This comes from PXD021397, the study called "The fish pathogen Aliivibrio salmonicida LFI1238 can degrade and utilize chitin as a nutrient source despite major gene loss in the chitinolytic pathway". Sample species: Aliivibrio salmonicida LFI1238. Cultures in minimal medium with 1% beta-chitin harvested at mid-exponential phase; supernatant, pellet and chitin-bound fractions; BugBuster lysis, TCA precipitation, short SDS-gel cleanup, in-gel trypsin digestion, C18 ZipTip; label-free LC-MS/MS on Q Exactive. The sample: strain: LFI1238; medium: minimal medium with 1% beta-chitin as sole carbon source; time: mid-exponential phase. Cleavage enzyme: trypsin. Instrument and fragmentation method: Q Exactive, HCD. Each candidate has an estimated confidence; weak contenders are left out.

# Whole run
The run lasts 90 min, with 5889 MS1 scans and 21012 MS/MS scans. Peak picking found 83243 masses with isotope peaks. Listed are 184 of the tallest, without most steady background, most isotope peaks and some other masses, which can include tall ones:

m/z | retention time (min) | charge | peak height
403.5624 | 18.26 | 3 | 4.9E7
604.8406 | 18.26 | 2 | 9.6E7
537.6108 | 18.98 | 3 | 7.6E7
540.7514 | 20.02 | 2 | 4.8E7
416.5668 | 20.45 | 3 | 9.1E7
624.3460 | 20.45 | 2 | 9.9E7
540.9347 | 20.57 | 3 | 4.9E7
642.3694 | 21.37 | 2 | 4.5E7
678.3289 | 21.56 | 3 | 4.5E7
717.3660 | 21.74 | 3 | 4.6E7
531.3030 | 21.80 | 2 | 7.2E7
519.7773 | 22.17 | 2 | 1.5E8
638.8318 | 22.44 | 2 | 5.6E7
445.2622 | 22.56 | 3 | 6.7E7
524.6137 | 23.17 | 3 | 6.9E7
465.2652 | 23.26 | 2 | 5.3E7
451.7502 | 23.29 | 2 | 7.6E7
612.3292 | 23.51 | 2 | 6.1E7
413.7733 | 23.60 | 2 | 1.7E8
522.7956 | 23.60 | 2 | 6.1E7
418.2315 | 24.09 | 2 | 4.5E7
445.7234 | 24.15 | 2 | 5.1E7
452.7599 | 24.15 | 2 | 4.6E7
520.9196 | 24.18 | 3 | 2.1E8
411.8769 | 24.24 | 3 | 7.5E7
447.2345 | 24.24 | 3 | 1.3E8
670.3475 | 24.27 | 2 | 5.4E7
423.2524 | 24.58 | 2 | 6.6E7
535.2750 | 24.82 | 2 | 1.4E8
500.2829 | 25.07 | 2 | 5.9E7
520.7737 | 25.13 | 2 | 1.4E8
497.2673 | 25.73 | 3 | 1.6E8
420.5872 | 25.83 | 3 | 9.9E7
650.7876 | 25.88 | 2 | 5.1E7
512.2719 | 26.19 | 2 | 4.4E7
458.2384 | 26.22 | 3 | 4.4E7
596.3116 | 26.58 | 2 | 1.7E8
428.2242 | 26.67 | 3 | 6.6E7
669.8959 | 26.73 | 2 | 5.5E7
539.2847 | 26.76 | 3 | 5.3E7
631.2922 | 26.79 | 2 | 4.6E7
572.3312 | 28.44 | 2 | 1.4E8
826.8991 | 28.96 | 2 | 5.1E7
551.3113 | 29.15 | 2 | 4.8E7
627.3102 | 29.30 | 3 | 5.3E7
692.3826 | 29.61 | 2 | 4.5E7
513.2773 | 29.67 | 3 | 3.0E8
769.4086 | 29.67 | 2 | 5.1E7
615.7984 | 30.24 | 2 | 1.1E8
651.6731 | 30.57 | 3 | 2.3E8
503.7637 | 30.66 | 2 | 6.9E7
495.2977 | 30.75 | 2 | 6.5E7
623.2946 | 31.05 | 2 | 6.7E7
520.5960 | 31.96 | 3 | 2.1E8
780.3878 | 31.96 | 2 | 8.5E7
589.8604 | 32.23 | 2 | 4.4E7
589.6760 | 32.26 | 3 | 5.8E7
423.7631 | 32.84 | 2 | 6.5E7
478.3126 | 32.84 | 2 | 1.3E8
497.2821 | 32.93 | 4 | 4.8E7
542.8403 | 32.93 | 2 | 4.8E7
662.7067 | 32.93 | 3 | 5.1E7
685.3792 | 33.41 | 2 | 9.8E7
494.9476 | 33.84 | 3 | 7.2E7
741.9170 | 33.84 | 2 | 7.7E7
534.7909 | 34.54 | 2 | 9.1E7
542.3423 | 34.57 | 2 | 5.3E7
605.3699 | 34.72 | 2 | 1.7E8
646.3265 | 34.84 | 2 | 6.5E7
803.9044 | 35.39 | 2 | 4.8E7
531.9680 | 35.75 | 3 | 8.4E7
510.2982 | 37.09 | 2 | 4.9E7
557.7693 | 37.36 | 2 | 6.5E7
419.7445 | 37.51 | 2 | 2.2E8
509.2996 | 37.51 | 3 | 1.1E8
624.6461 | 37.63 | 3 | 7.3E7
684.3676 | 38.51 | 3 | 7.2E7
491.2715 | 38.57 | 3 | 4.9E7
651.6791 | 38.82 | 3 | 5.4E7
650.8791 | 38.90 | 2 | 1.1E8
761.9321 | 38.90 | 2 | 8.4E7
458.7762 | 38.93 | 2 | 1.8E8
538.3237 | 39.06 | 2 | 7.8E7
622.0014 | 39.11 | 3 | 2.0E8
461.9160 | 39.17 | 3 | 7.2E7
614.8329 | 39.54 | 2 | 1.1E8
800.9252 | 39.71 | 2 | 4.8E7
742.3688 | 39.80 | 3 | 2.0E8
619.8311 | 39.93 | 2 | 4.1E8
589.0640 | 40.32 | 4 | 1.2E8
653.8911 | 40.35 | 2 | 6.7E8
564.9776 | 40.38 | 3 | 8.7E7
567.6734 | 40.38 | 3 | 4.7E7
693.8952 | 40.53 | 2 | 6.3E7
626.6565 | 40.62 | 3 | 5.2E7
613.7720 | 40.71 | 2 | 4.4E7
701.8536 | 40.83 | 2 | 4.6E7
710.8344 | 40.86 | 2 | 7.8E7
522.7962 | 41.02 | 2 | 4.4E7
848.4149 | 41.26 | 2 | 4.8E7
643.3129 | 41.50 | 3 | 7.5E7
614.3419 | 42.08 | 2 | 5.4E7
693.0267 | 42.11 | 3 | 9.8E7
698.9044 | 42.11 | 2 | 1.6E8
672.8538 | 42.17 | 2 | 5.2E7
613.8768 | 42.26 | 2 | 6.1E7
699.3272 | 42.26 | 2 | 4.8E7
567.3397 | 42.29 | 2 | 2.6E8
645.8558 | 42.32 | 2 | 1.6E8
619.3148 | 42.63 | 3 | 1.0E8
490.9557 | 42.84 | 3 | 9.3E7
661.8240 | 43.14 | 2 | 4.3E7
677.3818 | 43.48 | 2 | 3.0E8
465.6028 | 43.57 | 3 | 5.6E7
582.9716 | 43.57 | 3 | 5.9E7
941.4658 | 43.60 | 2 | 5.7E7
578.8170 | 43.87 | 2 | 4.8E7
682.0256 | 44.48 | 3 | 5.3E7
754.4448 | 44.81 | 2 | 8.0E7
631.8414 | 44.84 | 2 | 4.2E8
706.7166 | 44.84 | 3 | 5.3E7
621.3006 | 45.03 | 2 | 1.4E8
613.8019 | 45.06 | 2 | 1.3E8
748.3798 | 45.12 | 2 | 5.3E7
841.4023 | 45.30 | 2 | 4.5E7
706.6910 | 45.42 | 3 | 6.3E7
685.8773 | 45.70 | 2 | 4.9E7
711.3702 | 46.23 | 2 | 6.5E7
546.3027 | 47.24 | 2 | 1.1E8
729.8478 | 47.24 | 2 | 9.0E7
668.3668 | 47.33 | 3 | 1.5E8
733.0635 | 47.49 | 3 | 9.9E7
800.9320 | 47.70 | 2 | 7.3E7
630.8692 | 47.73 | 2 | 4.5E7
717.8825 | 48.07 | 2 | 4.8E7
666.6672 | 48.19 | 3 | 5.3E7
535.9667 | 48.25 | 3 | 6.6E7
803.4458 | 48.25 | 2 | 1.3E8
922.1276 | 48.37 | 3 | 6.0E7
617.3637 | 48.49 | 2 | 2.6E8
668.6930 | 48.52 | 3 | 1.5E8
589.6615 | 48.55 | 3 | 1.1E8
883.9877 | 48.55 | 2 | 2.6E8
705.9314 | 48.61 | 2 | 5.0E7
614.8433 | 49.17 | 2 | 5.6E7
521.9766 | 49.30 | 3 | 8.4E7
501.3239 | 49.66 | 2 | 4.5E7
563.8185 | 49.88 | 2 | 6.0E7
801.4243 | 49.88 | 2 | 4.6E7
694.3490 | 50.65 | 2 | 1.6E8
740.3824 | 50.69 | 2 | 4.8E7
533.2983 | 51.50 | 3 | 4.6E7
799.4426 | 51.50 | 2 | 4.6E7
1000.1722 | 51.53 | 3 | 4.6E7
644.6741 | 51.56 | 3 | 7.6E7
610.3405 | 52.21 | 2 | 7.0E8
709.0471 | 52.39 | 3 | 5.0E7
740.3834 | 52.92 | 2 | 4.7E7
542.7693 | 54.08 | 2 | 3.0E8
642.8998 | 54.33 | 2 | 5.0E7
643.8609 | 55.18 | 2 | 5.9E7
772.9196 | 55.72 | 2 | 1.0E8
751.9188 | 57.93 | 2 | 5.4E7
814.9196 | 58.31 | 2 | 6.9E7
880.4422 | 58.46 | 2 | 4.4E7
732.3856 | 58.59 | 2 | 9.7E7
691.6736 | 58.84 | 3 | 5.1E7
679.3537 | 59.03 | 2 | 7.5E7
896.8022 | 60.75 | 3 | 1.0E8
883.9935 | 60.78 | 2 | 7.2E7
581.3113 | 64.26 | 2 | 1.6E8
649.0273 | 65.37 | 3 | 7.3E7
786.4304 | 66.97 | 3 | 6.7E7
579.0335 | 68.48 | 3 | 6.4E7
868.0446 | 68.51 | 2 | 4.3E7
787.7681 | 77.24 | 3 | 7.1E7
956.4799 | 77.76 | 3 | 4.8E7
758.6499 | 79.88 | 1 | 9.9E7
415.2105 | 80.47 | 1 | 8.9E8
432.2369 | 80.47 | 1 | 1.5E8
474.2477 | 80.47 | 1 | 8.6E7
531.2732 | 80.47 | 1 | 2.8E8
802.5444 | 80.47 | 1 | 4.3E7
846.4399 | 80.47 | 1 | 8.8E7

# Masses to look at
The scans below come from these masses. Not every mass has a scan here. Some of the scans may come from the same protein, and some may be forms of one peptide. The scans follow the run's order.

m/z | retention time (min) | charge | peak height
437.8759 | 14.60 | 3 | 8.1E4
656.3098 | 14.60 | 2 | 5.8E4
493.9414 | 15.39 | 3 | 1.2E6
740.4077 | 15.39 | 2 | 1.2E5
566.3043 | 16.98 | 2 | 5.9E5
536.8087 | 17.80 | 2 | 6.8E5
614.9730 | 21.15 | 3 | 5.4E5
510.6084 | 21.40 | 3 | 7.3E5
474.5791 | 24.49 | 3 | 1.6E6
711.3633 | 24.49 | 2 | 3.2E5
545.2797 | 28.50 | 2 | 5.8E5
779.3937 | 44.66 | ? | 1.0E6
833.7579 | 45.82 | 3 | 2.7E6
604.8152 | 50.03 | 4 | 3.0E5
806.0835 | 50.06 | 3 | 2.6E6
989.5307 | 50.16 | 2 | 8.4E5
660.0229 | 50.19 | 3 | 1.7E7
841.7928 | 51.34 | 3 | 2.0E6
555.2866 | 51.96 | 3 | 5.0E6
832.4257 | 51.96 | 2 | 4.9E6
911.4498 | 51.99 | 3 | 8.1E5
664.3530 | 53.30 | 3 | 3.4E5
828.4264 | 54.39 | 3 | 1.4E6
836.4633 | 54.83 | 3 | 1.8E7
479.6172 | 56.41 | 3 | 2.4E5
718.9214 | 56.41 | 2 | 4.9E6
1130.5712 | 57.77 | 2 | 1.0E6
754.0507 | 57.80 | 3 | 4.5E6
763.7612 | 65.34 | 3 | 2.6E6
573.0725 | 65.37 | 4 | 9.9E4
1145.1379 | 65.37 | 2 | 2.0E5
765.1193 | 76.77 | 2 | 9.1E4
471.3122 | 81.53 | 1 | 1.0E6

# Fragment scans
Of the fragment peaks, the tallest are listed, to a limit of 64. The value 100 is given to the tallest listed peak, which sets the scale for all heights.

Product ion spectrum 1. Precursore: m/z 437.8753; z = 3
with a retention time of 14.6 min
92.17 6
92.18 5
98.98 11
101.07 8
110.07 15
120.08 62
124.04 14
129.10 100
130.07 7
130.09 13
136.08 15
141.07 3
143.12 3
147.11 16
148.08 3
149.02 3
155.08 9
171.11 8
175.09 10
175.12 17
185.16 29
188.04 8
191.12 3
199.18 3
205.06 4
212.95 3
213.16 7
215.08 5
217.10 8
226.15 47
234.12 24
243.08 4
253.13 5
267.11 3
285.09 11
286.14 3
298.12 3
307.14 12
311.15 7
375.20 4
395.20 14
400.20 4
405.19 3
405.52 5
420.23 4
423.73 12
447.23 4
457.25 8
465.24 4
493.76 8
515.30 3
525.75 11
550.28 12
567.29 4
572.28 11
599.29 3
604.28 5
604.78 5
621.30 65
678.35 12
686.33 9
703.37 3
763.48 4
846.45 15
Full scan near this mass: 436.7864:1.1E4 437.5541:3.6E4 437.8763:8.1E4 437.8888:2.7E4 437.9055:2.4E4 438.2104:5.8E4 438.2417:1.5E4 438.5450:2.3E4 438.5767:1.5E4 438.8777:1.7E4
Peak labels:
175.12  y1
395.20  y3
621.30  y5
311.15  y5++
375.20  y6++
846.45  y7
423.73  y7++
525.75  y9++
599.29  y10++
493.76  y9-CH4SO++
567.29  y10-CH4SO++
234.12  a2
120.08  immonium F
136.08  immonium Y
Proposed sequence: NFGM(+15.99)PKPEGYR, probability 99%
From: Acetyl-coenzyme A carboxylase carboxyl transferase subunit alpha (accA, B6EJW4)

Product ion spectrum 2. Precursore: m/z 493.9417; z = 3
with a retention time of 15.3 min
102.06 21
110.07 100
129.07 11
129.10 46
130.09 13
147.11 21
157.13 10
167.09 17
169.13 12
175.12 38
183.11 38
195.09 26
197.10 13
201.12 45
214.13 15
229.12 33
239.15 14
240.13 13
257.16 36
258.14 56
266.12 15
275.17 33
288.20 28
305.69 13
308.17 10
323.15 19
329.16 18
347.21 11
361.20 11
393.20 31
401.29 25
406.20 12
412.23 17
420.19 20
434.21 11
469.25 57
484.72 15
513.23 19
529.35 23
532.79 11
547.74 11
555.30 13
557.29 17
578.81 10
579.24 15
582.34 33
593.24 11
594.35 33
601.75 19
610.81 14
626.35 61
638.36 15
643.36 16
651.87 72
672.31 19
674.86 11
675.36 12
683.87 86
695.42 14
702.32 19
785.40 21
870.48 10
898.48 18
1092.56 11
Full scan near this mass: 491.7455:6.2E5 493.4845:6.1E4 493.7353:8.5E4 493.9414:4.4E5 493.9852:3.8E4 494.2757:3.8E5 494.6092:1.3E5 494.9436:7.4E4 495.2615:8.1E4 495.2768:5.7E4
Peak labels:
147.11  y1
275.17  y2
412.23  y3
469.25  y4
582.34  y5
695.42  y6
626.35  y11++
683.87  y12++
229.12  b2
638.36  b6
785.40  b7
393.20  b7++
898.48  b8
129.10  y1-H2O
130.09  y1-NH3
257.16  y2-H2O
594.35  y11-CH4SO++
651.87  y12-CH4SO++
674.86  y12-H2O++
201.12  a2
258.14  a3
870.48  a8
167.09  GH-CO internal
195.09  GH internal
214.13  GR internal
266.12  HQ internal
308.17  IGH internal
323.15  GHQ internal
329.16  DGR internal
110.07  immonium H
675.36  y12-H2O++ isotope
Proposed sequence: LDGRPVM(+15.99)IIGHQK, probability 99%
From: Acetyl-coenzyme A carboxylase carboxyl transferase subunit alpha (accA, B6EJW4)

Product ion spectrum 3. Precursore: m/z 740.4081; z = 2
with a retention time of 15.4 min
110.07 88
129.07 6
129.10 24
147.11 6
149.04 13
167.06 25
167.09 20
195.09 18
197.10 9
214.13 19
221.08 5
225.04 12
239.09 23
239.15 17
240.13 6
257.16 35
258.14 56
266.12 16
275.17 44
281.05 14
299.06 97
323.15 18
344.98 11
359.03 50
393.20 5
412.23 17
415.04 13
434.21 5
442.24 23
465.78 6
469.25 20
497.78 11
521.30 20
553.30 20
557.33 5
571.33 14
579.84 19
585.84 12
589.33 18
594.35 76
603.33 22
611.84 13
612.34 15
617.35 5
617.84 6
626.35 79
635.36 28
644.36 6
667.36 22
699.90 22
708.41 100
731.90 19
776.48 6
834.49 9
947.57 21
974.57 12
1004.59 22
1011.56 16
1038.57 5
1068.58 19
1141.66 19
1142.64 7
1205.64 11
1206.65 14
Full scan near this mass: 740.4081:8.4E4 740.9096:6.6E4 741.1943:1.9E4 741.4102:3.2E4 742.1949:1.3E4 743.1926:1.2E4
Same neutral mass as scan 2, in a different charge state and at about the same time. Shared peaks include that scan's b7++, y1, y2, y3, y4 and y11++.
Peak labels:
147.11  y1
275.17  y2
412.23  y3
469.25  y4
1038.57  y9
626.35  y11++
442.24  b4
393.20  b7++
1011.56  b9
1068.58  b10
1205.64  b11
603.33  b11++
667.36  b12++
129.10  y1-H2O
257.16  y2-H2O
974.57  y9-CH4SO
589.33  y10-NH3++
594.35  y11-CH4SO++
617.84  y11-NH3++
834.49  b8-CH4SO
947.57  b9-CH4SO
1004.59  b10-CH4SO
258.14  a3
708.41  parent-CH4SO++
731.90  parent-NH3++
323.15  GHQ internal
110.07  immonium H
1206.65  b11 isotope
Proposed sequence: LDGRPVM(+15.99)IIGHQK, probability 99%
From: Acetyl-coenzyme A carboxylase carboxyl transferase subunit alpha (accA, B6EJW4)

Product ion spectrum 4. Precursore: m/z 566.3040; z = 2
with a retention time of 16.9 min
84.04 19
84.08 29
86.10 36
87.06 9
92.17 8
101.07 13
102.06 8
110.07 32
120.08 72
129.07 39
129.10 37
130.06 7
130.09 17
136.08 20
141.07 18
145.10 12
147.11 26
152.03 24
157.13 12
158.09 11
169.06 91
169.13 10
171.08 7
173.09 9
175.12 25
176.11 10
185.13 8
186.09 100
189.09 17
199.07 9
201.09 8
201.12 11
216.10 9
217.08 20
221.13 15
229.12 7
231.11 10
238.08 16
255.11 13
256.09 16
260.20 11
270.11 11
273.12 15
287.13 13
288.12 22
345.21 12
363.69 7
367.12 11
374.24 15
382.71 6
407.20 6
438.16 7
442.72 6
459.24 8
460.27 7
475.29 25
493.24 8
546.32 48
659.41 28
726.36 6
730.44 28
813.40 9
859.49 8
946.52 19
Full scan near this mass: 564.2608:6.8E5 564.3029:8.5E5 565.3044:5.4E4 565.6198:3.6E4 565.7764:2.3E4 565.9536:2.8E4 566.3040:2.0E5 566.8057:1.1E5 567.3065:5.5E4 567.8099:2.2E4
Peak labels:
147.11  y1
260.20  y2
374.24  y3
475.29  y4
546.32  y5
659.41  y6
730.44  y7
859.49  y8
946.52  y9
186.09  b2
273.12  b3
129.10  y1-H2O
130.09  y1-NH3
169.06  b2-NH3
255.11  b3-H2O
256.09  b3-NH3
158.09  a2
145.10  AT-CO internal
157.13  AI-CO internal
173.09  AT internal
185.13  AI internal
189.09  SE-CO internal
199.07  SE-H2O internal
201.09  EA internal
216.10  QS internal
217.08  SE internal
270.11  SEA-H2O internal
287.13  ATN internal
288.12  SEA internal
84.04  immonium E-H2O
84.08  immonium K-NH3
86.10  immonium L/I
87.06  immonium N
101.07  immonium Q
102.06  immonium E
Proposed sequence: GQSEAIATNLK, probability 99%
From: Acetyl-coenzyme A carboxylase carboxyl transferase subunit alpha (accA, B6EJW4)

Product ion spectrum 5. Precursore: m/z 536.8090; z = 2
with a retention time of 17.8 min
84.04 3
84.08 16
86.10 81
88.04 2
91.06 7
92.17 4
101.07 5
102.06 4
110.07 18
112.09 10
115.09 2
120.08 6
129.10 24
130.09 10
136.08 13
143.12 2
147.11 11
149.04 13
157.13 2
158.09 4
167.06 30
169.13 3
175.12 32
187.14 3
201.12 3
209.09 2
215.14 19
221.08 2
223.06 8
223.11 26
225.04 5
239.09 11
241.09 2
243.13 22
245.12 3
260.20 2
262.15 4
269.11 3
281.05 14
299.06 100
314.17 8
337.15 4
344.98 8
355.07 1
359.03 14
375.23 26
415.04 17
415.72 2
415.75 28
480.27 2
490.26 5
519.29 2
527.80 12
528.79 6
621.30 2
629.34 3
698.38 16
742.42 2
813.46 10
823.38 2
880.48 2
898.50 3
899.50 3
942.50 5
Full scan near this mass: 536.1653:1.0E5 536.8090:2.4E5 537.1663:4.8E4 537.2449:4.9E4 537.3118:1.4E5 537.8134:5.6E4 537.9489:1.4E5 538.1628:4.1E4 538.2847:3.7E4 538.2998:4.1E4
Peak labels:
175.12  y1
262.15  y2
375.23  y3
490.26  y4
415.75  y7++
480.27  y8++
243.13  b2
314.17  b3
698.38  b6
898.50  b8
158.09  y1-NH3
245.12  y2-NH3
629.34  y5-NH3
742.42  y6-NH3
813.46  y7-NH3
942.50  y8-NH3
880.48  b8-H2O
215.14  a2
527.80  parent-H2O++
201.12  IS internal
84.04  immonium E-H2O
86.10  immonium L/I
88.04  immonium D
102.06  immonium E
112.09  immonium R-NH3
899.50  b8 isotope
Proposed sequence: IEALRDISR, probability 99%
From: Acetyl-coenzyme A carboxylase carboxyl transferase subunit alpha (accA, B6EJW4)

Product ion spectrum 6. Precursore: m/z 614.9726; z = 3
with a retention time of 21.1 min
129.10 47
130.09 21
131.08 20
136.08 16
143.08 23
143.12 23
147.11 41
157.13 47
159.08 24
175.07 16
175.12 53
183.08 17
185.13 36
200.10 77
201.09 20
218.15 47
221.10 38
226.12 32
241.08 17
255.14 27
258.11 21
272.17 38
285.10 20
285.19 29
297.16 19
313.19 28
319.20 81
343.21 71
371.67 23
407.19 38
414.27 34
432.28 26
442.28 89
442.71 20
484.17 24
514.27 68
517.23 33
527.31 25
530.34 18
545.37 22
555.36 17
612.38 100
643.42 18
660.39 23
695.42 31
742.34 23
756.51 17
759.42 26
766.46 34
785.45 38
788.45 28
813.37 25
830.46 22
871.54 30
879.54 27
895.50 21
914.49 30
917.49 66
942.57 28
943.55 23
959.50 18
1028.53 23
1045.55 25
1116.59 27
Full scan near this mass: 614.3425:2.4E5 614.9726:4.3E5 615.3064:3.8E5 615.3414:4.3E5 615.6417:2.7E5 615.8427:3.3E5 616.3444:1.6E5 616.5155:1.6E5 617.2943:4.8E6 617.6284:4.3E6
Peak labels:
175.12  y1
272.17  y2
343.21  y3
442.28  y4
555.36  y5
612.38  y6
759.42  y7
830.46  y8
959.50  y9
517.23  b5
742.34  b7
371.67  b7++
813.37  b8
407.19  b8++
442.71  b9++
255.14  y2-NH3
695.42  y7-CH4SO
766.46  y8-CH4SO
895.50  y9-CH4SO
175.07  a2
297.16  APQ internal
Proposed sequence: DSDKAPQAAEAM(+15.99)GLVAPR, probability 99%
From: Acetyl-coenzyme A carboxylase carboxyl transferase subunit alpha (accA, B6EJW4)
Another precursor seems to contribute: AAGLEGVQSPVAK (2+, m/z 613.84): b2 143.08, y1 147.11, b3 200.10, y2 218.15, b4 313.19, y4 414.27, y8 785.45, y9 914.49

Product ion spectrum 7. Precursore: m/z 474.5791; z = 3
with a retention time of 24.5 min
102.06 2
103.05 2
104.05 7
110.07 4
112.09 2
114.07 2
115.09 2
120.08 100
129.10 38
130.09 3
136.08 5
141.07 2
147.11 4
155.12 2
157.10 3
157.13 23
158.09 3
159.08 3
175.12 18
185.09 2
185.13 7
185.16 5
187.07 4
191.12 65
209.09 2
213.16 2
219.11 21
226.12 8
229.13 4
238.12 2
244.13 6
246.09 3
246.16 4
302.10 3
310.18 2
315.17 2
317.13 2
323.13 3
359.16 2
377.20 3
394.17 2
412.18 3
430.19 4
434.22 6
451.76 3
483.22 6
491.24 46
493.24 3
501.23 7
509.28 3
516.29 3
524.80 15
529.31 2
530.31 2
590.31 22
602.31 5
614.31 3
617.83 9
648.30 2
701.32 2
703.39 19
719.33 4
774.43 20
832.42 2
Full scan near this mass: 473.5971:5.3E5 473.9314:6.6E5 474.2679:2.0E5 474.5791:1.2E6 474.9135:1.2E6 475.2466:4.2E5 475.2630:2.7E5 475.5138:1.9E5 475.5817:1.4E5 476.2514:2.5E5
Peak labels:
175.12  y1
246.16  y2
377.20  y3
434.22  y4
491.24  y5
590.31  y6
703.39  y7
774.43  y8
451.76  y9++
509.28  y10++
602.31  y12++
219.11  b2
648.30  b6
719.33  b7
832.42  b8
158.09  y1-NH3
229.13  y2-NH3
701.32  b7-H2O
191.12  a2
129.10  VG-CO internal
157.10  VG internal
157.13  AL-CO internal
159.08  AD-CO internal
185.13  AL internal
185.16  LV-CO internal
187.07  AD internal
213.16  LV internal
244.13  DK internal
246.09  GGM internal
302.10  ADD internal
315.17  DKA internal
317.13  GGMA internal
359.16  DDK internal
430.19  ADDK internal
104.05  immonium M
112.09  immonium R-NH3
120.08  immonium F
Proposed sequence: AFADDKALVGGMAR, probability 99%
From: Acetyl-coenzyme A carboxylase carboxyl transferase subunit alpha (accA, B6EJW4)

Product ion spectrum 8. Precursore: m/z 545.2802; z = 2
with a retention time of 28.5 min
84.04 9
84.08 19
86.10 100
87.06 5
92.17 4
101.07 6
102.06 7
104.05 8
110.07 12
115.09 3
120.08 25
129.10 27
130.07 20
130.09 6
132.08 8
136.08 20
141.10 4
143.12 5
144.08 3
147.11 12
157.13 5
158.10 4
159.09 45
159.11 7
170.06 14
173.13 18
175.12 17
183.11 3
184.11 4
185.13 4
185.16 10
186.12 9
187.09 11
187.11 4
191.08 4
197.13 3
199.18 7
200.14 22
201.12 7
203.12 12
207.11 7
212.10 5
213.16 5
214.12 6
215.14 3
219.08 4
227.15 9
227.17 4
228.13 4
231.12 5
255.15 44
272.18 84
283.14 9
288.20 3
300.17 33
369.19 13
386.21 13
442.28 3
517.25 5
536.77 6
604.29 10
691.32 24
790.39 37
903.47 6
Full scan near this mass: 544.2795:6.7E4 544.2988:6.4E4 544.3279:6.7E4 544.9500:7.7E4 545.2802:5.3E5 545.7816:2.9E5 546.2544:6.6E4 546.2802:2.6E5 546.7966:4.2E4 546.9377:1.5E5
Peak labels:
175.12  y1
386.21  y3
517.25  y4
604.29  y5
691.32  y6
790.39  y7
903.47  y8
300.17  b2
369.19  y3-NH3
272.18  a2
536.77  parent-NH3++
159.11  VS-CO internal
185.16  LV-CO internal
187.11  VS internal
191.08  SM-CO internal
212.10  PN internal
213.16  LV internal
219.08  SM internal
86.10  immonium L/I
87.06  immonium N
104.05  immonium M
159.09  immonium W
Proposed sequence: WLVSSMPNR, probability 99%
From: Probable HTH-type transcriptional regulator LeuO (leuO, B6EMM9)

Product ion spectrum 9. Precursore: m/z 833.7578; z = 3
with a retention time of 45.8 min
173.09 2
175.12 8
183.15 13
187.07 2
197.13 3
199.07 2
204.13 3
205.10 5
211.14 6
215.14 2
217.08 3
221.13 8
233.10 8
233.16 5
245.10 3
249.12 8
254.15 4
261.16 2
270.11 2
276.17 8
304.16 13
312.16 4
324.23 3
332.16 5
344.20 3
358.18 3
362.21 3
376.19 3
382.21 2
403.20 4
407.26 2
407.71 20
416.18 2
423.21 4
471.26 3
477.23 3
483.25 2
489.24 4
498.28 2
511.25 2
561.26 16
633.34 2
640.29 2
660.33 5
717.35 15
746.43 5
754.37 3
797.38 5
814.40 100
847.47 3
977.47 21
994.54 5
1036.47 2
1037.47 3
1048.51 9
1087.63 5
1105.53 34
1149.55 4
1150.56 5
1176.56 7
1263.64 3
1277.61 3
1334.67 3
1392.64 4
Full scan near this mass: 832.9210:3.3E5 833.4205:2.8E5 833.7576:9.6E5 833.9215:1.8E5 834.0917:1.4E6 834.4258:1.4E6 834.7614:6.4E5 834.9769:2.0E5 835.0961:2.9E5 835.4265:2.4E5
Peak labels:
175.12  y1
304.16  y2
561.26  y5
660.33  y6
717.35  y7
814.40  y8
407.71  y8++
977.47  y9
489.24  y9++
1048.51  y10
1105.53  y11
1176.56  y12
1277.61  y13
1392.64  y14
276.17  b2
423.21  b3
633.34  b5
746.43  b6
847.47  b7
994.54  b8
416.18  y3-NH3
797.38  y8-NH3
173.09  TA internal
183.15  PI-CO internal
197.13  IT-H2O internal
199.07  DT-H2O internal
211.14  PI internal
215.14  IT internal
217.08  DT internal
221.13  TF-CO internal
233.16  FI-CO internal
245.10  M(+15.99)P internal
249.12  TF internal
254.15  PGV internal
261.16  FI internal
324.23  PII internal
344.20  ITF-H2O internal
358.18  M(+15.99)PI internal
362.21  ITF internal
376.19  FID internal
382.21  PGVGA internal
471.26  M(+15.99)PII internal
477.23  TFID internal
511.25  PGVGAE internal
Proposed sequence: FKM(+15.99)PIITFIDTAGAYPGVGAEER, probability 99%
From: Acetyl-coenzyme A carboxylase carboxyl transferase subunit alpha (accA, B6EJW4)
Another precursor seems to contribute: TMVAILENFQQADGK (2+, m/z 832.92): y2 204.13, b2 233.10, b3 332.16, b4 403.20, y9 1036.47, y10 1149.55

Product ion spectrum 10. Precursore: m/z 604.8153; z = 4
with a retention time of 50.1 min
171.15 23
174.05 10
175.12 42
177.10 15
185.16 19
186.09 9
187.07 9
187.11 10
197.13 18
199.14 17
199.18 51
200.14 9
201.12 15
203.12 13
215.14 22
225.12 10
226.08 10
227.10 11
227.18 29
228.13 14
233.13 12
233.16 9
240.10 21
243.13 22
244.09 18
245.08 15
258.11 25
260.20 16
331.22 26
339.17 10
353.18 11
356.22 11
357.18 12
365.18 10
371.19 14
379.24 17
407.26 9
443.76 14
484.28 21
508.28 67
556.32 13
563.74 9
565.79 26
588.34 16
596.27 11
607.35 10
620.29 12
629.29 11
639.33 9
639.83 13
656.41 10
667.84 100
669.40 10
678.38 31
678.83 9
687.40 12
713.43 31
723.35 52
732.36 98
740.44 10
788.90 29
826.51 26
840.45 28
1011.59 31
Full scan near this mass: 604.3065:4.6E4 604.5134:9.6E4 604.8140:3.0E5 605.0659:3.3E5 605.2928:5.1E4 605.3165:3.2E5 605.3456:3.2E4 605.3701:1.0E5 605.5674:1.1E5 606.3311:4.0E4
Peak labels:
175.12  y1
331.22  y2
379.24  y6++
443.76  y7++
508.28  y8++
565.79  y9++
639.33  y10++
667.84  y11++
732.36  y12++
788.90  y13++
227.18  b2
356.22  b3
484.28  b4
840.45  b7
556.32  y4-NH3
669.40  y5-NH3
740.44  y6-NH3
723.35  y12-H2O++
199.18  a2
187.07  EG internal
200.14  LN-CO internal
215.14  IE-CO internal
225.12  IE-H2O internal
226.08  NE-H2O internal
228.13  LN internal
240.10  EQ-H2O internal
243.13  IE internal
244.09  NE internal
245.08  DE internal
258.11  EQ internal
339.17  LNE-H2O internal
353.18  IEQ-H2O internal
357.18  LNE internal
371.19  IEQ internal
639.83  y10++ isotope
Proposed sequence: LIEQLNELEGFDEEALLERR, probability 99%
From: Acetyl-coenzyme A carboxylase carboxyl transferase subunit alpha (accA, B6EJW4)

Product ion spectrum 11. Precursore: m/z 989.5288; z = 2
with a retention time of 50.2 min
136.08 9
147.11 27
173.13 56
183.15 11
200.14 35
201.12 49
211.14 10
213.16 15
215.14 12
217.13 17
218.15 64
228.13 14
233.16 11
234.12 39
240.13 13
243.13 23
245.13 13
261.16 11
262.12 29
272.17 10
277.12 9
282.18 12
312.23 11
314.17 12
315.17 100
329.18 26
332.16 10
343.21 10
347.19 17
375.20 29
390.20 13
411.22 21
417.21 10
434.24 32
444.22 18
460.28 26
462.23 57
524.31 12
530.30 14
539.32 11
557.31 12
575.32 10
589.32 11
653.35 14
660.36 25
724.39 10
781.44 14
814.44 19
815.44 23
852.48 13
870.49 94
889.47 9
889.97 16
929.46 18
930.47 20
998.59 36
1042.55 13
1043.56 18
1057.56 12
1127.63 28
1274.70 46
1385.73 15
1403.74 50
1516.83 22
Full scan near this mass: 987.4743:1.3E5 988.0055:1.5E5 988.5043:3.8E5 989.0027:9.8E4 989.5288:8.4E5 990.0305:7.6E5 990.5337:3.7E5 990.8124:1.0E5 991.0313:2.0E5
Peak labels:
147.11  y1
218.15  y2
347.19  y3
460.28  y4
589.32  y5
660.36  y6
870.49  y8
998.59  y9
1127.63  y10
1274.70  y11
1403.74  y12
1516.83  y13
889.47  y15++
201.12  b2
315.17  b3
462.23  b4
575.32  b5
200.14  y2-H2O
329.18  y3-H2O
852.48  y8-H2O
1385.73  y12-H2O
444.22  b4-H2O
557.31  b5-H2O
173.13  a2
434.24  a4
183.15  PI-CO internal
211.14  PI internal
215.14  LE-CO internal
228.13  LN internal
233.16  FL-CO internal
234.12  NF-CO internal
243.13  LE internal
261.16  FL internal
262.12  NF internal
277.12  EF internal
282.18  PIA internal
314.17  IAE internal
375.20  LNF internal
390.20  FLE internal
411.22  PIAE internal
524.31  PIAEL internal
653.35  PIAELE internal
889.97  y15++ isotope
Proposed sequence: SLNFLEFEKPIAELEAK, probability 99%
From: Acetyl-coenzyme A carboxylase carboxyl transferase subunit alpha (accA, B6EJW4)

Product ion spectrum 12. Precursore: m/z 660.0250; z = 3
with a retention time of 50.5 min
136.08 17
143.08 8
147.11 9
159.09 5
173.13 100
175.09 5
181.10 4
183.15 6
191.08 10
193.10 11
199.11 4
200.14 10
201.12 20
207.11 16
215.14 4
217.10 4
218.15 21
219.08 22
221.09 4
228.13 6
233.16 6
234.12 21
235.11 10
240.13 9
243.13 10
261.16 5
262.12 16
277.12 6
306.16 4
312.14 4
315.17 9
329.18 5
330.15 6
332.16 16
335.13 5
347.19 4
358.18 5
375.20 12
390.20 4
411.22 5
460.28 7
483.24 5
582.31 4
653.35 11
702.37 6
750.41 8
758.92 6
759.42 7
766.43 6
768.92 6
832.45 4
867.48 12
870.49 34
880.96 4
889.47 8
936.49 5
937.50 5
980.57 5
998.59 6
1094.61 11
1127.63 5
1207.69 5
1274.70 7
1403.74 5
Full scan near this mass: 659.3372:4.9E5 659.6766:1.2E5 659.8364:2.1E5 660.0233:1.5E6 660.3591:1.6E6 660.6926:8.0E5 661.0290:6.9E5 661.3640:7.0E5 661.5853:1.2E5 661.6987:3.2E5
The same neutral mass as scan 11, in a different charge state and at about the same time. The peaks in common include scan 11's y3, y4, y8, y9, y10, y11, y12 and y15++.
Peak labels:
147.11  y1
218.15  y2
347.19  y3
460.28  y4
870.49  y8
998.59  y9
1127.63  y10
1274.70  y11
1403.74  y12
702.37  y12++
758.92  y13++
832.45  y14++
889.47  y15++
201.12  b2
315.17  b3
880.96  b15++
200.14  y2-H2O
329.18  y3-H2O
937.50  y16-NH3++
173.13  a2
215.14  LE-CO internal
228.13  LN internal
233.16  FL-CO internal
234.12  NF-CO internal
243.13  LE internal
261.16  FL internal
262.12  NF internal
277.12  EF internal
375.20  LNF internal
390.20  FLE internal
411.22  PIAE internal
653.35  PIAELE internal
759.42  y13++ isotope
Proposed sequence: SLNFLEFEKPIAELEAK, probability 99%
From: Acetyl-coenzyme A carboxylase carboxyl transferase subunit alpha (accA, B6EJW4)

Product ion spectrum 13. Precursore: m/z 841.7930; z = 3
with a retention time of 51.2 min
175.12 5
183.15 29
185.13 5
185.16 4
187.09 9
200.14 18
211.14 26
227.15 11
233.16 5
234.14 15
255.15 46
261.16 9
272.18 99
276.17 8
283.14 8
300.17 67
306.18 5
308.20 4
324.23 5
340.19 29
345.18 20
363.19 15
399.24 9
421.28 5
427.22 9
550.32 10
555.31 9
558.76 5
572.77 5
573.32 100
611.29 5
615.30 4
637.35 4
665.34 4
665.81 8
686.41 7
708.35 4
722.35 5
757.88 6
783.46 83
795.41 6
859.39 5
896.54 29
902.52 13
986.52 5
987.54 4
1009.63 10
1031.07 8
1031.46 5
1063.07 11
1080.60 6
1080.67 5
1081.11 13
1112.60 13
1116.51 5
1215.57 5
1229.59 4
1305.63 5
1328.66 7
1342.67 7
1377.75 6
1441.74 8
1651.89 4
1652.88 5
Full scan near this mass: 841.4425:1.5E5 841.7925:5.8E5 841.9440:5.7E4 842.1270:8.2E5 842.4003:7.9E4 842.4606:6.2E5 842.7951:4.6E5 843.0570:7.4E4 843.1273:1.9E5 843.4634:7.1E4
Peak labels:
234.14  y2
363.19  y3
573.32  y5
686.41  y6
783.46  y7
896.54  y8
1009.63  y9
1080.67  y10
902.52  y16++
1063.07  y19++
1112.60  y20++
300.17  b2
399.24  b3
665.81  b11++
722.35  b12++
757.88  b13++
345.18  y3-H2O
555.31  y5-H2O
1031.07  y19-CH4SO++
1080.60  y20-CH4SO++
272.18  a2
183.15  LP-CO internal
185.13  LA internal
211.14  LP internal
308.20  PLP internal
324.23  ILP internal
340.19  PIE internal
421.28  LPLP internal
427.22  PIES internal
550.32  PLPIE internal
637.35  PLPIES internal
1081.11  y20-CH4SO++ isotope
Proposed sequence: WLVSSM(+15.99)PNRDQLAILPLPIESK, probability 99%
From: Probable HTH-type transcriptional regulator LeuO (leuO, B6EMM9)

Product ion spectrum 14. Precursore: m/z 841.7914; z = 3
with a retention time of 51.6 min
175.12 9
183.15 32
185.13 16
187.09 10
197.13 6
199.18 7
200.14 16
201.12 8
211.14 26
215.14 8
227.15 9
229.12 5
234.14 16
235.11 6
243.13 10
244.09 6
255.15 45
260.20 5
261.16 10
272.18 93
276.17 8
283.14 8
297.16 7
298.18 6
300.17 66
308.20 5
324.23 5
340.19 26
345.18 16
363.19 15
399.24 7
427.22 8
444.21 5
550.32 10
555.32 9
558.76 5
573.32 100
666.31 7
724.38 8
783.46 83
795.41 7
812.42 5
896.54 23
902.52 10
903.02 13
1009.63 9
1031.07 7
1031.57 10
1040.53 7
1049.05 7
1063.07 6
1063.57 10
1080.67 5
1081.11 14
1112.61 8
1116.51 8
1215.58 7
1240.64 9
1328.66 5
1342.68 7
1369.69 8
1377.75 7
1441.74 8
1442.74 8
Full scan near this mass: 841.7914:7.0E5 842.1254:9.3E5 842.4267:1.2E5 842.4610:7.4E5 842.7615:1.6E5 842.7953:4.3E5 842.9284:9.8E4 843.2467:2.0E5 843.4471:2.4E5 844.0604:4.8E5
Same precursor as scan 13 and at about the same time. Shared peaks include that scan's y5, y7, y8, y9, y10, y16++, y19++ and y20++.
Peak labels:
234.14  y2
363.19  y3
573.32  y5
783.46  y7
896.54  y8
1009.63  y9
1080.67  y10
902.52  y16++
1063.07  y19++
1112.61  y20++
300.17  b2
399.24  b3
345.18  y3-H2O
555.32  y5-H2O
1031.07  y19-CH4SO++
272.18  a2
183.15  LP-CO internal
185.13  LA internal
211.14  LP internal
215.14  IE-CO internal
243.13  IE internal
244.09  DQ internal
308.20  PLP internal
324.23  ILP internal
340.19  PIE internal
427.22  PIES internal
550.32  PLPIE internal
724.38  PNRDQL internal
903.02  y16++ isotope
1031.57  y19-CH4SO++ isotope
1063.57  y19++ isotope
Proposed sequence: WLVSSM(+15.99)PNRDQLAILPLPIESK, probability 90%
From: Probable HTH-type transcriptional regulator LeuO (leuO, B6EMM9)

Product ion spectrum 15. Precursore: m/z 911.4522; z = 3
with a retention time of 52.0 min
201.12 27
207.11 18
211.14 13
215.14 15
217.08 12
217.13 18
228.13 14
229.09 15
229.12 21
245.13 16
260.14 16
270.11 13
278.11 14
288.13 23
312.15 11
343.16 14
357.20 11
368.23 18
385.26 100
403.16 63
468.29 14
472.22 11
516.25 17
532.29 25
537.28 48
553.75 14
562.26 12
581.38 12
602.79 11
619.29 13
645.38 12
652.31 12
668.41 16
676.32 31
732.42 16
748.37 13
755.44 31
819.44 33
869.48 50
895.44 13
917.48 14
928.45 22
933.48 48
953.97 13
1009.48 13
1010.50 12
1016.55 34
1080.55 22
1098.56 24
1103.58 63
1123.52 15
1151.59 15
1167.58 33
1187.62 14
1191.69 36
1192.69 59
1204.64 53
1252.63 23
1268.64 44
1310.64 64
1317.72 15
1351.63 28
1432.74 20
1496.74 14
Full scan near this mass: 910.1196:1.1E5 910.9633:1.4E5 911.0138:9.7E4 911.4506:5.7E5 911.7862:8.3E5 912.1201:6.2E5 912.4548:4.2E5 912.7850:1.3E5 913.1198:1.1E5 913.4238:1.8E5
Peak labels: none
Proposed sequence: DAKTLKANNSALDC(+57.02)SGIELNEAIER, probability 25%; NNDKYDMFSSQLVTPSVGQYIGIR, probability 5%

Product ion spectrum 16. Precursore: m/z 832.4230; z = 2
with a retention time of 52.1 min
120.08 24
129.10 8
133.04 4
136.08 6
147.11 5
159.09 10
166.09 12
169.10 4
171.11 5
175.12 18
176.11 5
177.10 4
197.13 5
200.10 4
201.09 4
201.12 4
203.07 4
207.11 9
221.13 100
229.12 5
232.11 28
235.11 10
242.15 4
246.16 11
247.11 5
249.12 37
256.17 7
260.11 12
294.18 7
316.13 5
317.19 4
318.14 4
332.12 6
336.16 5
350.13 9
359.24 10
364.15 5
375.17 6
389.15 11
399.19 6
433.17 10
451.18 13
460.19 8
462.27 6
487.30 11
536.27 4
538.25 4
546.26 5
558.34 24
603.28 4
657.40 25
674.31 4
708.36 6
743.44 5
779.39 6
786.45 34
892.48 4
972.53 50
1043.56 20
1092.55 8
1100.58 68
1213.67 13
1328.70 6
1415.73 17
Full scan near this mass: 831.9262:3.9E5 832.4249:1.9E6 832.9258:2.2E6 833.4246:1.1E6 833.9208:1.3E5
Peak labels:
175.12  y1
246.16  y2
359.24  y3
487.30  y4
558.34  y5
657.40  y6
786.45  y7
972.53  y8
1043.56  y9
1100.58  y10
1213.67  y11
1328.70  y12
1415.73  y13
249.12  b2
336.16  b3
451.18  b4
318.14  b3-H2O
433.17  b4-H2O
546.26  b5-H2O
603.28  b6-H2O
674.31  b7-H2O
221.13  a2
171.11  LG internal
200.10  AQ internal
201.12  DL-CO internal
203.07  SD internal
207.11  FS-CO internal
229.12  DL internal
235.11  FS internal
242.15  QL internal
316.13  WE internal
332.12  FSD-H2O internal
350.13  FSD internal
120.08  immonium F
159.09  immonium W
Proposed sequence: TFSDLGAWEVAQLAR, probability 99%
From: Acetyl-coenzyme A carboxylase carboxyl transferase subunit alpha (accA, B6EJW4)

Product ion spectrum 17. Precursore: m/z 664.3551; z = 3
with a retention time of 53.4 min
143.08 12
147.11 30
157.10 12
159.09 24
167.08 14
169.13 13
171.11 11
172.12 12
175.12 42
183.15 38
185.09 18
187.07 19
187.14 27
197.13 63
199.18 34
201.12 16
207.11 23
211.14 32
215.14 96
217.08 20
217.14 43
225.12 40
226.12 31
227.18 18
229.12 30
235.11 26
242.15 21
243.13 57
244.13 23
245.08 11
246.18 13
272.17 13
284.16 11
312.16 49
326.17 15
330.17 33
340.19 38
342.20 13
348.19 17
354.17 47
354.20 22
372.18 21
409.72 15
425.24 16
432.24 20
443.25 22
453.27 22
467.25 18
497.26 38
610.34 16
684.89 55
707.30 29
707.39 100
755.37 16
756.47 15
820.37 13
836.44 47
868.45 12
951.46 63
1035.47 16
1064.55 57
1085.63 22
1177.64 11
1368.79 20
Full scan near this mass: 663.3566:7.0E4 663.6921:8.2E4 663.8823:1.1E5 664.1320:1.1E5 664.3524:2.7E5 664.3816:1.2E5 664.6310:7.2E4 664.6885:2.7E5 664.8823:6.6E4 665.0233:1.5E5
Peak labels:
175.12  y1
497.26  y5
610.34  y6
707.39  y7
354.20  y7++
836.44  y8
951.46  y9
1064.55  y10
1177.64  y11
243.13  b2
372.18  b3
409.72  y8-H2O++
225.12  b2-H2O
354.17  b3-H2O
467.25  b4-H2O
215.14  a2
312.16  IDT-H2O internal
330.17  IDT internal
340.19  EPL internal
342.20  LID internal
443.25  LIDT internal
Proposed sequence: ELELIDTIIDEPLGGAHR, probability 99%
From: Acetyl-coenzyme A carboxylase carboxyl transferase subunit alpha (accA, B6EJW4)

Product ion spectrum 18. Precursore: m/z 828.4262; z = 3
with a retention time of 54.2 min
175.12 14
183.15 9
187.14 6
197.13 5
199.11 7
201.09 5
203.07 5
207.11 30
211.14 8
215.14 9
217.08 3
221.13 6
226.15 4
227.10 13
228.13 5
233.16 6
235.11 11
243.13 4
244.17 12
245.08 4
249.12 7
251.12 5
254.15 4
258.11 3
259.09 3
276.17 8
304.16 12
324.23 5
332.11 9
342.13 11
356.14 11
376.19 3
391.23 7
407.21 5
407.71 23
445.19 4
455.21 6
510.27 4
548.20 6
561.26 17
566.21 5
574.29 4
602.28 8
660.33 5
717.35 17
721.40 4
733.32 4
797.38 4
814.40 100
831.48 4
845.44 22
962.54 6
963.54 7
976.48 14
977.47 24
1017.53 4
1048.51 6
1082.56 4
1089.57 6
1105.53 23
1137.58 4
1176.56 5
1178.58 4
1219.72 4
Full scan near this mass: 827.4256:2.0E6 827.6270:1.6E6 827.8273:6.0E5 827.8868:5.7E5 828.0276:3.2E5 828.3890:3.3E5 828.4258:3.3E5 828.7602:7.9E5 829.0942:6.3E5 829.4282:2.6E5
Against scan 9, the neutral mass is about 15.99 Da lighter. Recurring here: that scan's y6, y7, y8, y8++, y9, y10, y11 and y12. Moved by the same mass: that scan's b3 to 407.21, b7 to 831.48.
Peak labels:
175.12  y1
304.16  y2
561.26  y5
660.33  y6
717.35  y7
814.40  y8
407.71  y8++
977.47  y9
1048.51  y10
1105.53  y11
1176.56  y12
276.17  b2
407.21  b3
831.48  b7
797.38  y8-NH3
1017.53  b20-NH3++
183.15  PI-CO internal
187.14  IT-CO internal
197.13  IT-H2O internal
201.09  AE internal
207.11  AY-CO internal
211.14  PI internal
215.14  IT internal
217.08  DT internal
221.13  TF-CO internal
228.13  VGA internal
235.11  AY internal
249.12  TF internal
254.15  PGV internal
258.11  GAE internal
259.09  EE internal
324.23  PII internal
376.19  FID internal
Proposed sequence: FKMPIITFIDTAGAYPGVGAEER, probability 99%
From: Acetyl-coenzyme A carboxylase carboxyl transferase subunit alpha (accA, B6EJW4)

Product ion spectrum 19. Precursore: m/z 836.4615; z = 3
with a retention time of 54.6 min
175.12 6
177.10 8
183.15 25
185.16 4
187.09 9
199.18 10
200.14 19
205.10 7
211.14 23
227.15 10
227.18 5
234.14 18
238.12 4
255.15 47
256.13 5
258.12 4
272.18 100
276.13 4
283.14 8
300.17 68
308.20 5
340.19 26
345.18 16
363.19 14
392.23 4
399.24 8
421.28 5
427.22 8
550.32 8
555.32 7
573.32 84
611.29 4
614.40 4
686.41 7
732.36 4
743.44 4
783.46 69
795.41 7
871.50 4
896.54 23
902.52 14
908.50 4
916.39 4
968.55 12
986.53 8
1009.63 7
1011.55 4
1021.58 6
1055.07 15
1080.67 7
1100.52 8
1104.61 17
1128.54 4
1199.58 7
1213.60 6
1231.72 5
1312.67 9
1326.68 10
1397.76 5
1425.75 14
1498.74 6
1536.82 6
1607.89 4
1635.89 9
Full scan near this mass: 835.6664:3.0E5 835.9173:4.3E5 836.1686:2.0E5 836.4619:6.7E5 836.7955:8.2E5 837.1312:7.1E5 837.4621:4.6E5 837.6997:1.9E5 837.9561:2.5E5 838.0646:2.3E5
Relative to scan 14, the neutral mass is about 15.99 Da lighter. Shared peaks include that scan's y2, y3, y5, y7, y8, y9, y10 and y16++. Shifted by that mass, divided by the ion's charge: that scan's y19++ to 1055.07, y20++ to 1104.61.
Peak labels:
234.14  y2
363.19  y3
573.32  y5
686.41  y6
783.46  y7
392.23  y7++
896.54  y8
1009.63  y9
1080.67  y10
902.52  y16++
1011.55  y18++
1055.07  y19++
1104.61  y20++
300.17  b2
399.24  b3
1498.74  b13
345.18  y3-H2O
555.32  y5-H2O
272.18  a2
183.15  LP-CO internal
199.18  IL-CO internal
211.14  LP internal
227.18  IL internal
308.20  PLP internal
340.19  PIE internal
421.28  LPLP internal
427.22  PIES internal
550.32  PLPIE internal
611.29  PNRDQ internal
Proposed sequence: WLVSSMPNRDQLAILPLPIESK, probability 99%
From: Probable HTH-type transcriptional regulator LeuO (leuO, B6EMM9)

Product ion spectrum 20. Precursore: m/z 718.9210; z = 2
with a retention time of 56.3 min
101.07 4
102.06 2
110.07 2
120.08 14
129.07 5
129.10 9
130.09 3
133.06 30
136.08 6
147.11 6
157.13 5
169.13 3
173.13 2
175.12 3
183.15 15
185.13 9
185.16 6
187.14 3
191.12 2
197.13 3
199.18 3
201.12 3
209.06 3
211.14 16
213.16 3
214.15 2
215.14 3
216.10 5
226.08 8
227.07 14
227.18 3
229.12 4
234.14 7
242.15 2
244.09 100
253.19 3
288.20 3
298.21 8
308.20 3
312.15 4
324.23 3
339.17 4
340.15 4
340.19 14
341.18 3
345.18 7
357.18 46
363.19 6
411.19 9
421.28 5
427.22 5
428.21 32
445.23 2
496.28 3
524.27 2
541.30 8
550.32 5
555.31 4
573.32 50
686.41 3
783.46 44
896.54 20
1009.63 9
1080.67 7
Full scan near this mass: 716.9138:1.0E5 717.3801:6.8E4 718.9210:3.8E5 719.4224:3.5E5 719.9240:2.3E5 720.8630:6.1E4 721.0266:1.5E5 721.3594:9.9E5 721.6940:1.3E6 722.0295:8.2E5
Relative to scan 19, this peptide measures about 1070.54 Da lighter. Shared peaks include that scan's y2, y3, y5, y6, y7, y8, y9 and y10. Moved by the same mass: that scan's b13 to 428.21 (b4 here).
Peak labels:
147.11  y1
234.14  y2
363.19  y3
573.32  y5
686.41  y6
783.46  y7
896.54  y8
1009.63  y9
1080.67  y10
244.09  b2
357.18  b3
428.21  b4
541.30  b5
129.10  y1-H2O
130.09  y1-NH3
345.18  y3-H2O
555.31  y5-H2O
226.08  b2-H2O
227.07  b2-NH3
339.17  b3-H2O
340.15  b3-NH3
411.19  b4-NH3
524.27  b5-NH3
216.10  a2
157.13  LA-CO internal
183.15  LP-CO internal
185.13  LA internal
199.18  IL-CO internal
211.14  LP internal
214.15  QL-CO internal
227.18  IL internal
242.15  QL internal
298.21  LAI internal
308.20  PLP internal
324.23  ILP internal
340.19  PIE internal
421.28  LPLP internal
427.22  PIES internal
550.32  PLPIE internal
101.07  immonium Q
102.06  immonium E
Proposed sequence: DQLAILPLPIESK, probability 99%
From: Probable HTH-type transcriptional regulator LeuO (leuO, B6EMM9)

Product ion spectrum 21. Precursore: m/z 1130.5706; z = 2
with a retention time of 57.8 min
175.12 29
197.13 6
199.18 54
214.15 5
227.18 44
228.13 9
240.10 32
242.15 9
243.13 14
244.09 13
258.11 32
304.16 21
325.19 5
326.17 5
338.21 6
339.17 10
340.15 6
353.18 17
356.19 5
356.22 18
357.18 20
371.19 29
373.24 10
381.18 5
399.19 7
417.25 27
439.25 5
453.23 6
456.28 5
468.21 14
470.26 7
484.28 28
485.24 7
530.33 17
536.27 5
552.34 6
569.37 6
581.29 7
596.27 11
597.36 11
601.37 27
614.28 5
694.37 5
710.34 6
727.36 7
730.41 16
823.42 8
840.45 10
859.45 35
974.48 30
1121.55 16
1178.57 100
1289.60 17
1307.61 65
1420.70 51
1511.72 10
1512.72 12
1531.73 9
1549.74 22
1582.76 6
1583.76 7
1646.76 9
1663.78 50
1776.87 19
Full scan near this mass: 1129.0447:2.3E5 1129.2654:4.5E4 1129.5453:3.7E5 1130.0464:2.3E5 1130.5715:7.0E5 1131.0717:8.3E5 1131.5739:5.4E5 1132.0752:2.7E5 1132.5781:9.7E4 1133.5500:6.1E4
Compared with scan 10, the neutral mass is about 156.11 Da lighter. Shared peaks include scan 10's b2, b3, b4, b7 and y1.
Peak labels:
175.12  y1
304.16  y2
417.25  y3
530.33  y4
601.37  y5
730.41  y6
859.45  y7
974.48  y8
1121.55  y9
1178.57  y10
1307.61  y11
1420.70  y12
1549.74  y13
1663.78  y14
1776.87  y15
227.18  b2
356.22  b3
484.28  b4
597.36  b5
840.45  b7
1289.60  y11-H2O
1531.73  y13-H2O
1646.76  y14-NH3
338.21  b3-H2O
694.37  b6-NH3
823.42  b7-NH3
1512.72  b13-H2O
199.18  a2
456.28  a4
569.37  a5
214.15  QL-CO internal
228.13  LN internal
240.10  EQ-H2O internal
242.15  QL internal
243.13  IE internal
244.09  NE internal
258.11  EQ internal
339.17  LNE-H2O internal
353.18  IEQ-H2O internal
356.19  QLN internal
357.18  LNE internal
371.19  IEQ internal
470.26  LNEL internal
485.24  EQLN internal
Proposed sequence: LIEQLNELEGFDEEALLER, probability 99%
From: Acetyl-coenzyme A carboxylase carboxyl transferase subunit alpha (accA, B6EJW4)

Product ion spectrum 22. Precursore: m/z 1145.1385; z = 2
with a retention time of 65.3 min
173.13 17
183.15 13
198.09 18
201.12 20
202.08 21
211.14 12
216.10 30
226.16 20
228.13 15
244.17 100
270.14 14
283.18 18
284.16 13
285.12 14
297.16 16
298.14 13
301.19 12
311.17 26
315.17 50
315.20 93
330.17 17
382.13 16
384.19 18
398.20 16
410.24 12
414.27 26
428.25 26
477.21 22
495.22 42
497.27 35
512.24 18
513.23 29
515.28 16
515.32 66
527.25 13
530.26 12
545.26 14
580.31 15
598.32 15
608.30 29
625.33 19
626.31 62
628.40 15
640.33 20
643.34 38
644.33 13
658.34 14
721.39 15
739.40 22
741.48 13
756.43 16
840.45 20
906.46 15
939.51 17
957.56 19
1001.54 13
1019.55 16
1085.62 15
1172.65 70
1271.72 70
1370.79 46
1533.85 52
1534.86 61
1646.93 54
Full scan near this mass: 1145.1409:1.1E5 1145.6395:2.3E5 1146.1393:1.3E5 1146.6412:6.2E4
Peak labels:
244.17  y2
315.20  y3
414.27  y4
515.32  y5
628.40  y6
741.48  y7
957.56  y9
1085.62  y10
1172.65  y11
1271.72  y12
1370.79  y13
1533.85  y14
1646.93  y15
216.10  b3
530.26  b6
643.34  b7
756.43  b8
226.16  y2-H2O
198.09  b3-H2O
311.17  b4-H2O
398.20  b5-H2O
512.24  b6-H2O
513.23  b6-NH3
625.33  b7-H2O
626.31  b7-NH3
739.40  b8-NH3
1001.54  b10-NH3
173.13  SI-CO internal
201.12  SI internal
202.08  SN internal
228.13  NI internal
297.16  ISN-H2O internal
315.17  ISN internal
330.17  SEL internal
428.25  ISNI internal
1534.86  y14 isotope
Proposed sequence: GASISNILYVVSQSELITVAPK, probability 99%
From: Probable HTH-type transcriptional regulator LeuO (leuO, B6EMM9)

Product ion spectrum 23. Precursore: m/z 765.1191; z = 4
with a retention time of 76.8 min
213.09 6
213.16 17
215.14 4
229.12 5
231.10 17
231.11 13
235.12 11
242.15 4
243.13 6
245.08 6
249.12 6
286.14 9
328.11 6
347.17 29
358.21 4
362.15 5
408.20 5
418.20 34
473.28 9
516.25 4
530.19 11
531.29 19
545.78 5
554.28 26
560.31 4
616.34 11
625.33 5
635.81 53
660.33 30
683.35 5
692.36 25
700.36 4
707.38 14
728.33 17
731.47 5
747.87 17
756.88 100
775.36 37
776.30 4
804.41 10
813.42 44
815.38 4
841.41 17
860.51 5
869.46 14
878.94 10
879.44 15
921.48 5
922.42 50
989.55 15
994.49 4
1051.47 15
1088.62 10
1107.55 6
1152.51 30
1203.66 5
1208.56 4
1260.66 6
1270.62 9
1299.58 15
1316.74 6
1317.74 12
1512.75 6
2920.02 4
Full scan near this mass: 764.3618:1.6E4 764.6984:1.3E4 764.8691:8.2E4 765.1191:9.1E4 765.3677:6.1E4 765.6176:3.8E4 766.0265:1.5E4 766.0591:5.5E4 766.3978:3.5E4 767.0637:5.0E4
Peak labels:
347.17  y3
418.20  y4
531.29  y5
660.33  y6
775.36  y7
922.42  y8
1051.47  y9
1152.51  y10
1299.58  y11
235.12  b2
879.44  b7
1107.55  b9
554.28  b9++
1270.62  b10
635.81  b10++
692.36  b11++
1512.75  b12
756.88  b12++
813.42  b13++
878.94  b14++
683.35  b11-H2O++
747.87  b12-H2O++
804.41  b13-H2O++
994.49  b16-NH3++
213.09  TE-H2O internal
213.16  VL internal
215.14  IE-CO internal
229.12  LD internal
231.10  TE internal
231.11  FT-H2O internal
242.15  LAG internal
243.13  IE internal
245.08  DE internal
249.12  FT internal
Proposed sequence: HPERPYVLDYIELMFTEFDELAGDR at M+2, probability 99%
From: Acetyl-coenzyme A carboxylase carboxyl transferase subunit alpha (accA, B6EJW4)

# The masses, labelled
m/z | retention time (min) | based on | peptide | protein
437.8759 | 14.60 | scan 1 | NFGM(+15.99)PKPEGYR | accA
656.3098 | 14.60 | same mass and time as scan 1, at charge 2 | NFGM(+15.99)PKPEGYR | accA
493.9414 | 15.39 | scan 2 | LDGRPVM(+15.99)IIGHQK | accA
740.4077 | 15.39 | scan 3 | LDGRPVM(+15.99)IIGHQK | accA
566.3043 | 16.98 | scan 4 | GQSEAIATNLK | accA
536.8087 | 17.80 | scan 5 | IEALRDISR | accA
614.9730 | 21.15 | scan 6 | DSDKAPQAAEAM(+15.99)GLVAPR | accA
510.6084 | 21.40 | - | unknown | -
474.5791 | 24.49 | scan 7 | AFADDKALVGGMAR | accA
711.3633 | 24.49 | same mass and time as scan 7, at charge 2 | AFADDKALVGGMAR | accA
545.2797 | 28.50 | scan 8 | WLVSSMPNR | leuO
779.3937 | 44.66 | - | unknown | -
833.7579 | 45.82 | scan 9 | FKM(+15.99)PIITFIDTAGAYPGVGAEER | accA
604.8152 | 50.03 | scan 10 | LIEQLNELEGFDEEALLERR | accA
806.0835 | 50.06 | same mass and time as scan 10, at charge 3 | LIEQLNELEGFDEEALLERR | accA
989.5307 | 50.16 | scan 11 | SLNFLEFEKPIAELEAK | accA
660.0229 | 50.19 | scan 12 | SLNFLEFEKPIAELEAK | accA
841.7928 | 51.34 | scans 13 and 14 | WLVSSM(+15.99)PNRDQLAILPLPIESK | leuO
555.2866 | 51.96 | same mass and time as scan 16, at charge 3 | TFSDLGAWEVAQLAR | accA
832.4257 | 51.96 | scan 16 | TFSDLGAWEVAQLAR | accA
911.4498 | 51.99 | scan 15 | DAKTLKANNSALDC(+57.02)SGIELNEAIER (only a guess) | -
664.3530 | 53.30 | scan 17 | ELELIDTIIDEPLGGAHR | accA
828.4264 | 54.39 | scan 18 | FKMPIITFIDTAGAYPGVGAEER | accA
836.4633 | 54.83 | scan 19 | WLVSSMPNRDQLAILPLPIESK | leuO
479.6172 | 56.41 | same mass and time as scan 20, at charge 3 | DQLAILPLPIESK | leuO
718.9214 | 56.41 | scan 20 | DQLAILPLPIESK | leuO
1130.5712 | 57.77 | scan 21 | LIEQLNELEGFDEEALLER | accA
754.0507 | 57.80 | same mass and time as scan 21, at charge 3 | LIEQLNELEGFDEEALLER | accA
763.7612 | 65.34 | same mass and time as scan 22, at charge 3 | GASISNILYVVSQSELITVAPK | leuO
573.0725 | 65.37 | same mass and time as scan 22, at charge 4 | GASISNILYVVSQSELITVAPK | leuO
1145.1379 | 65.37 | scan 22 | GASISNILYVVSQSELITVAPK | leuO
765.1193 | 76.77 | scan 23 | HPERPYVLDYIELMFTEFDELAGDR at M+2 | accA
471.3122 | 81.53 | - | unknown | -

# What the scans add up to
- Scans 1, 2, 3, 4, 5, 6, 7, 9, 10, 11, 12, 16, 17, 18, 21 and 23: 13 peptides of Acetyl-coenzyme A carboxylase carboxyl transferase subunit alpha (accA, B6EJW4). These scans cover residues 2-27, 54-120, 131-141, 153-186, 240-257, 260-277 and 290-309 of its 319 residues.
- Scans 8, 13, 14, 19, 20 and 22: 4 peptides of Probable HTH-type transcriptional regulator LeuO (leuO, B6EMM9). These scans cover residues 239-282 of its 324 residues.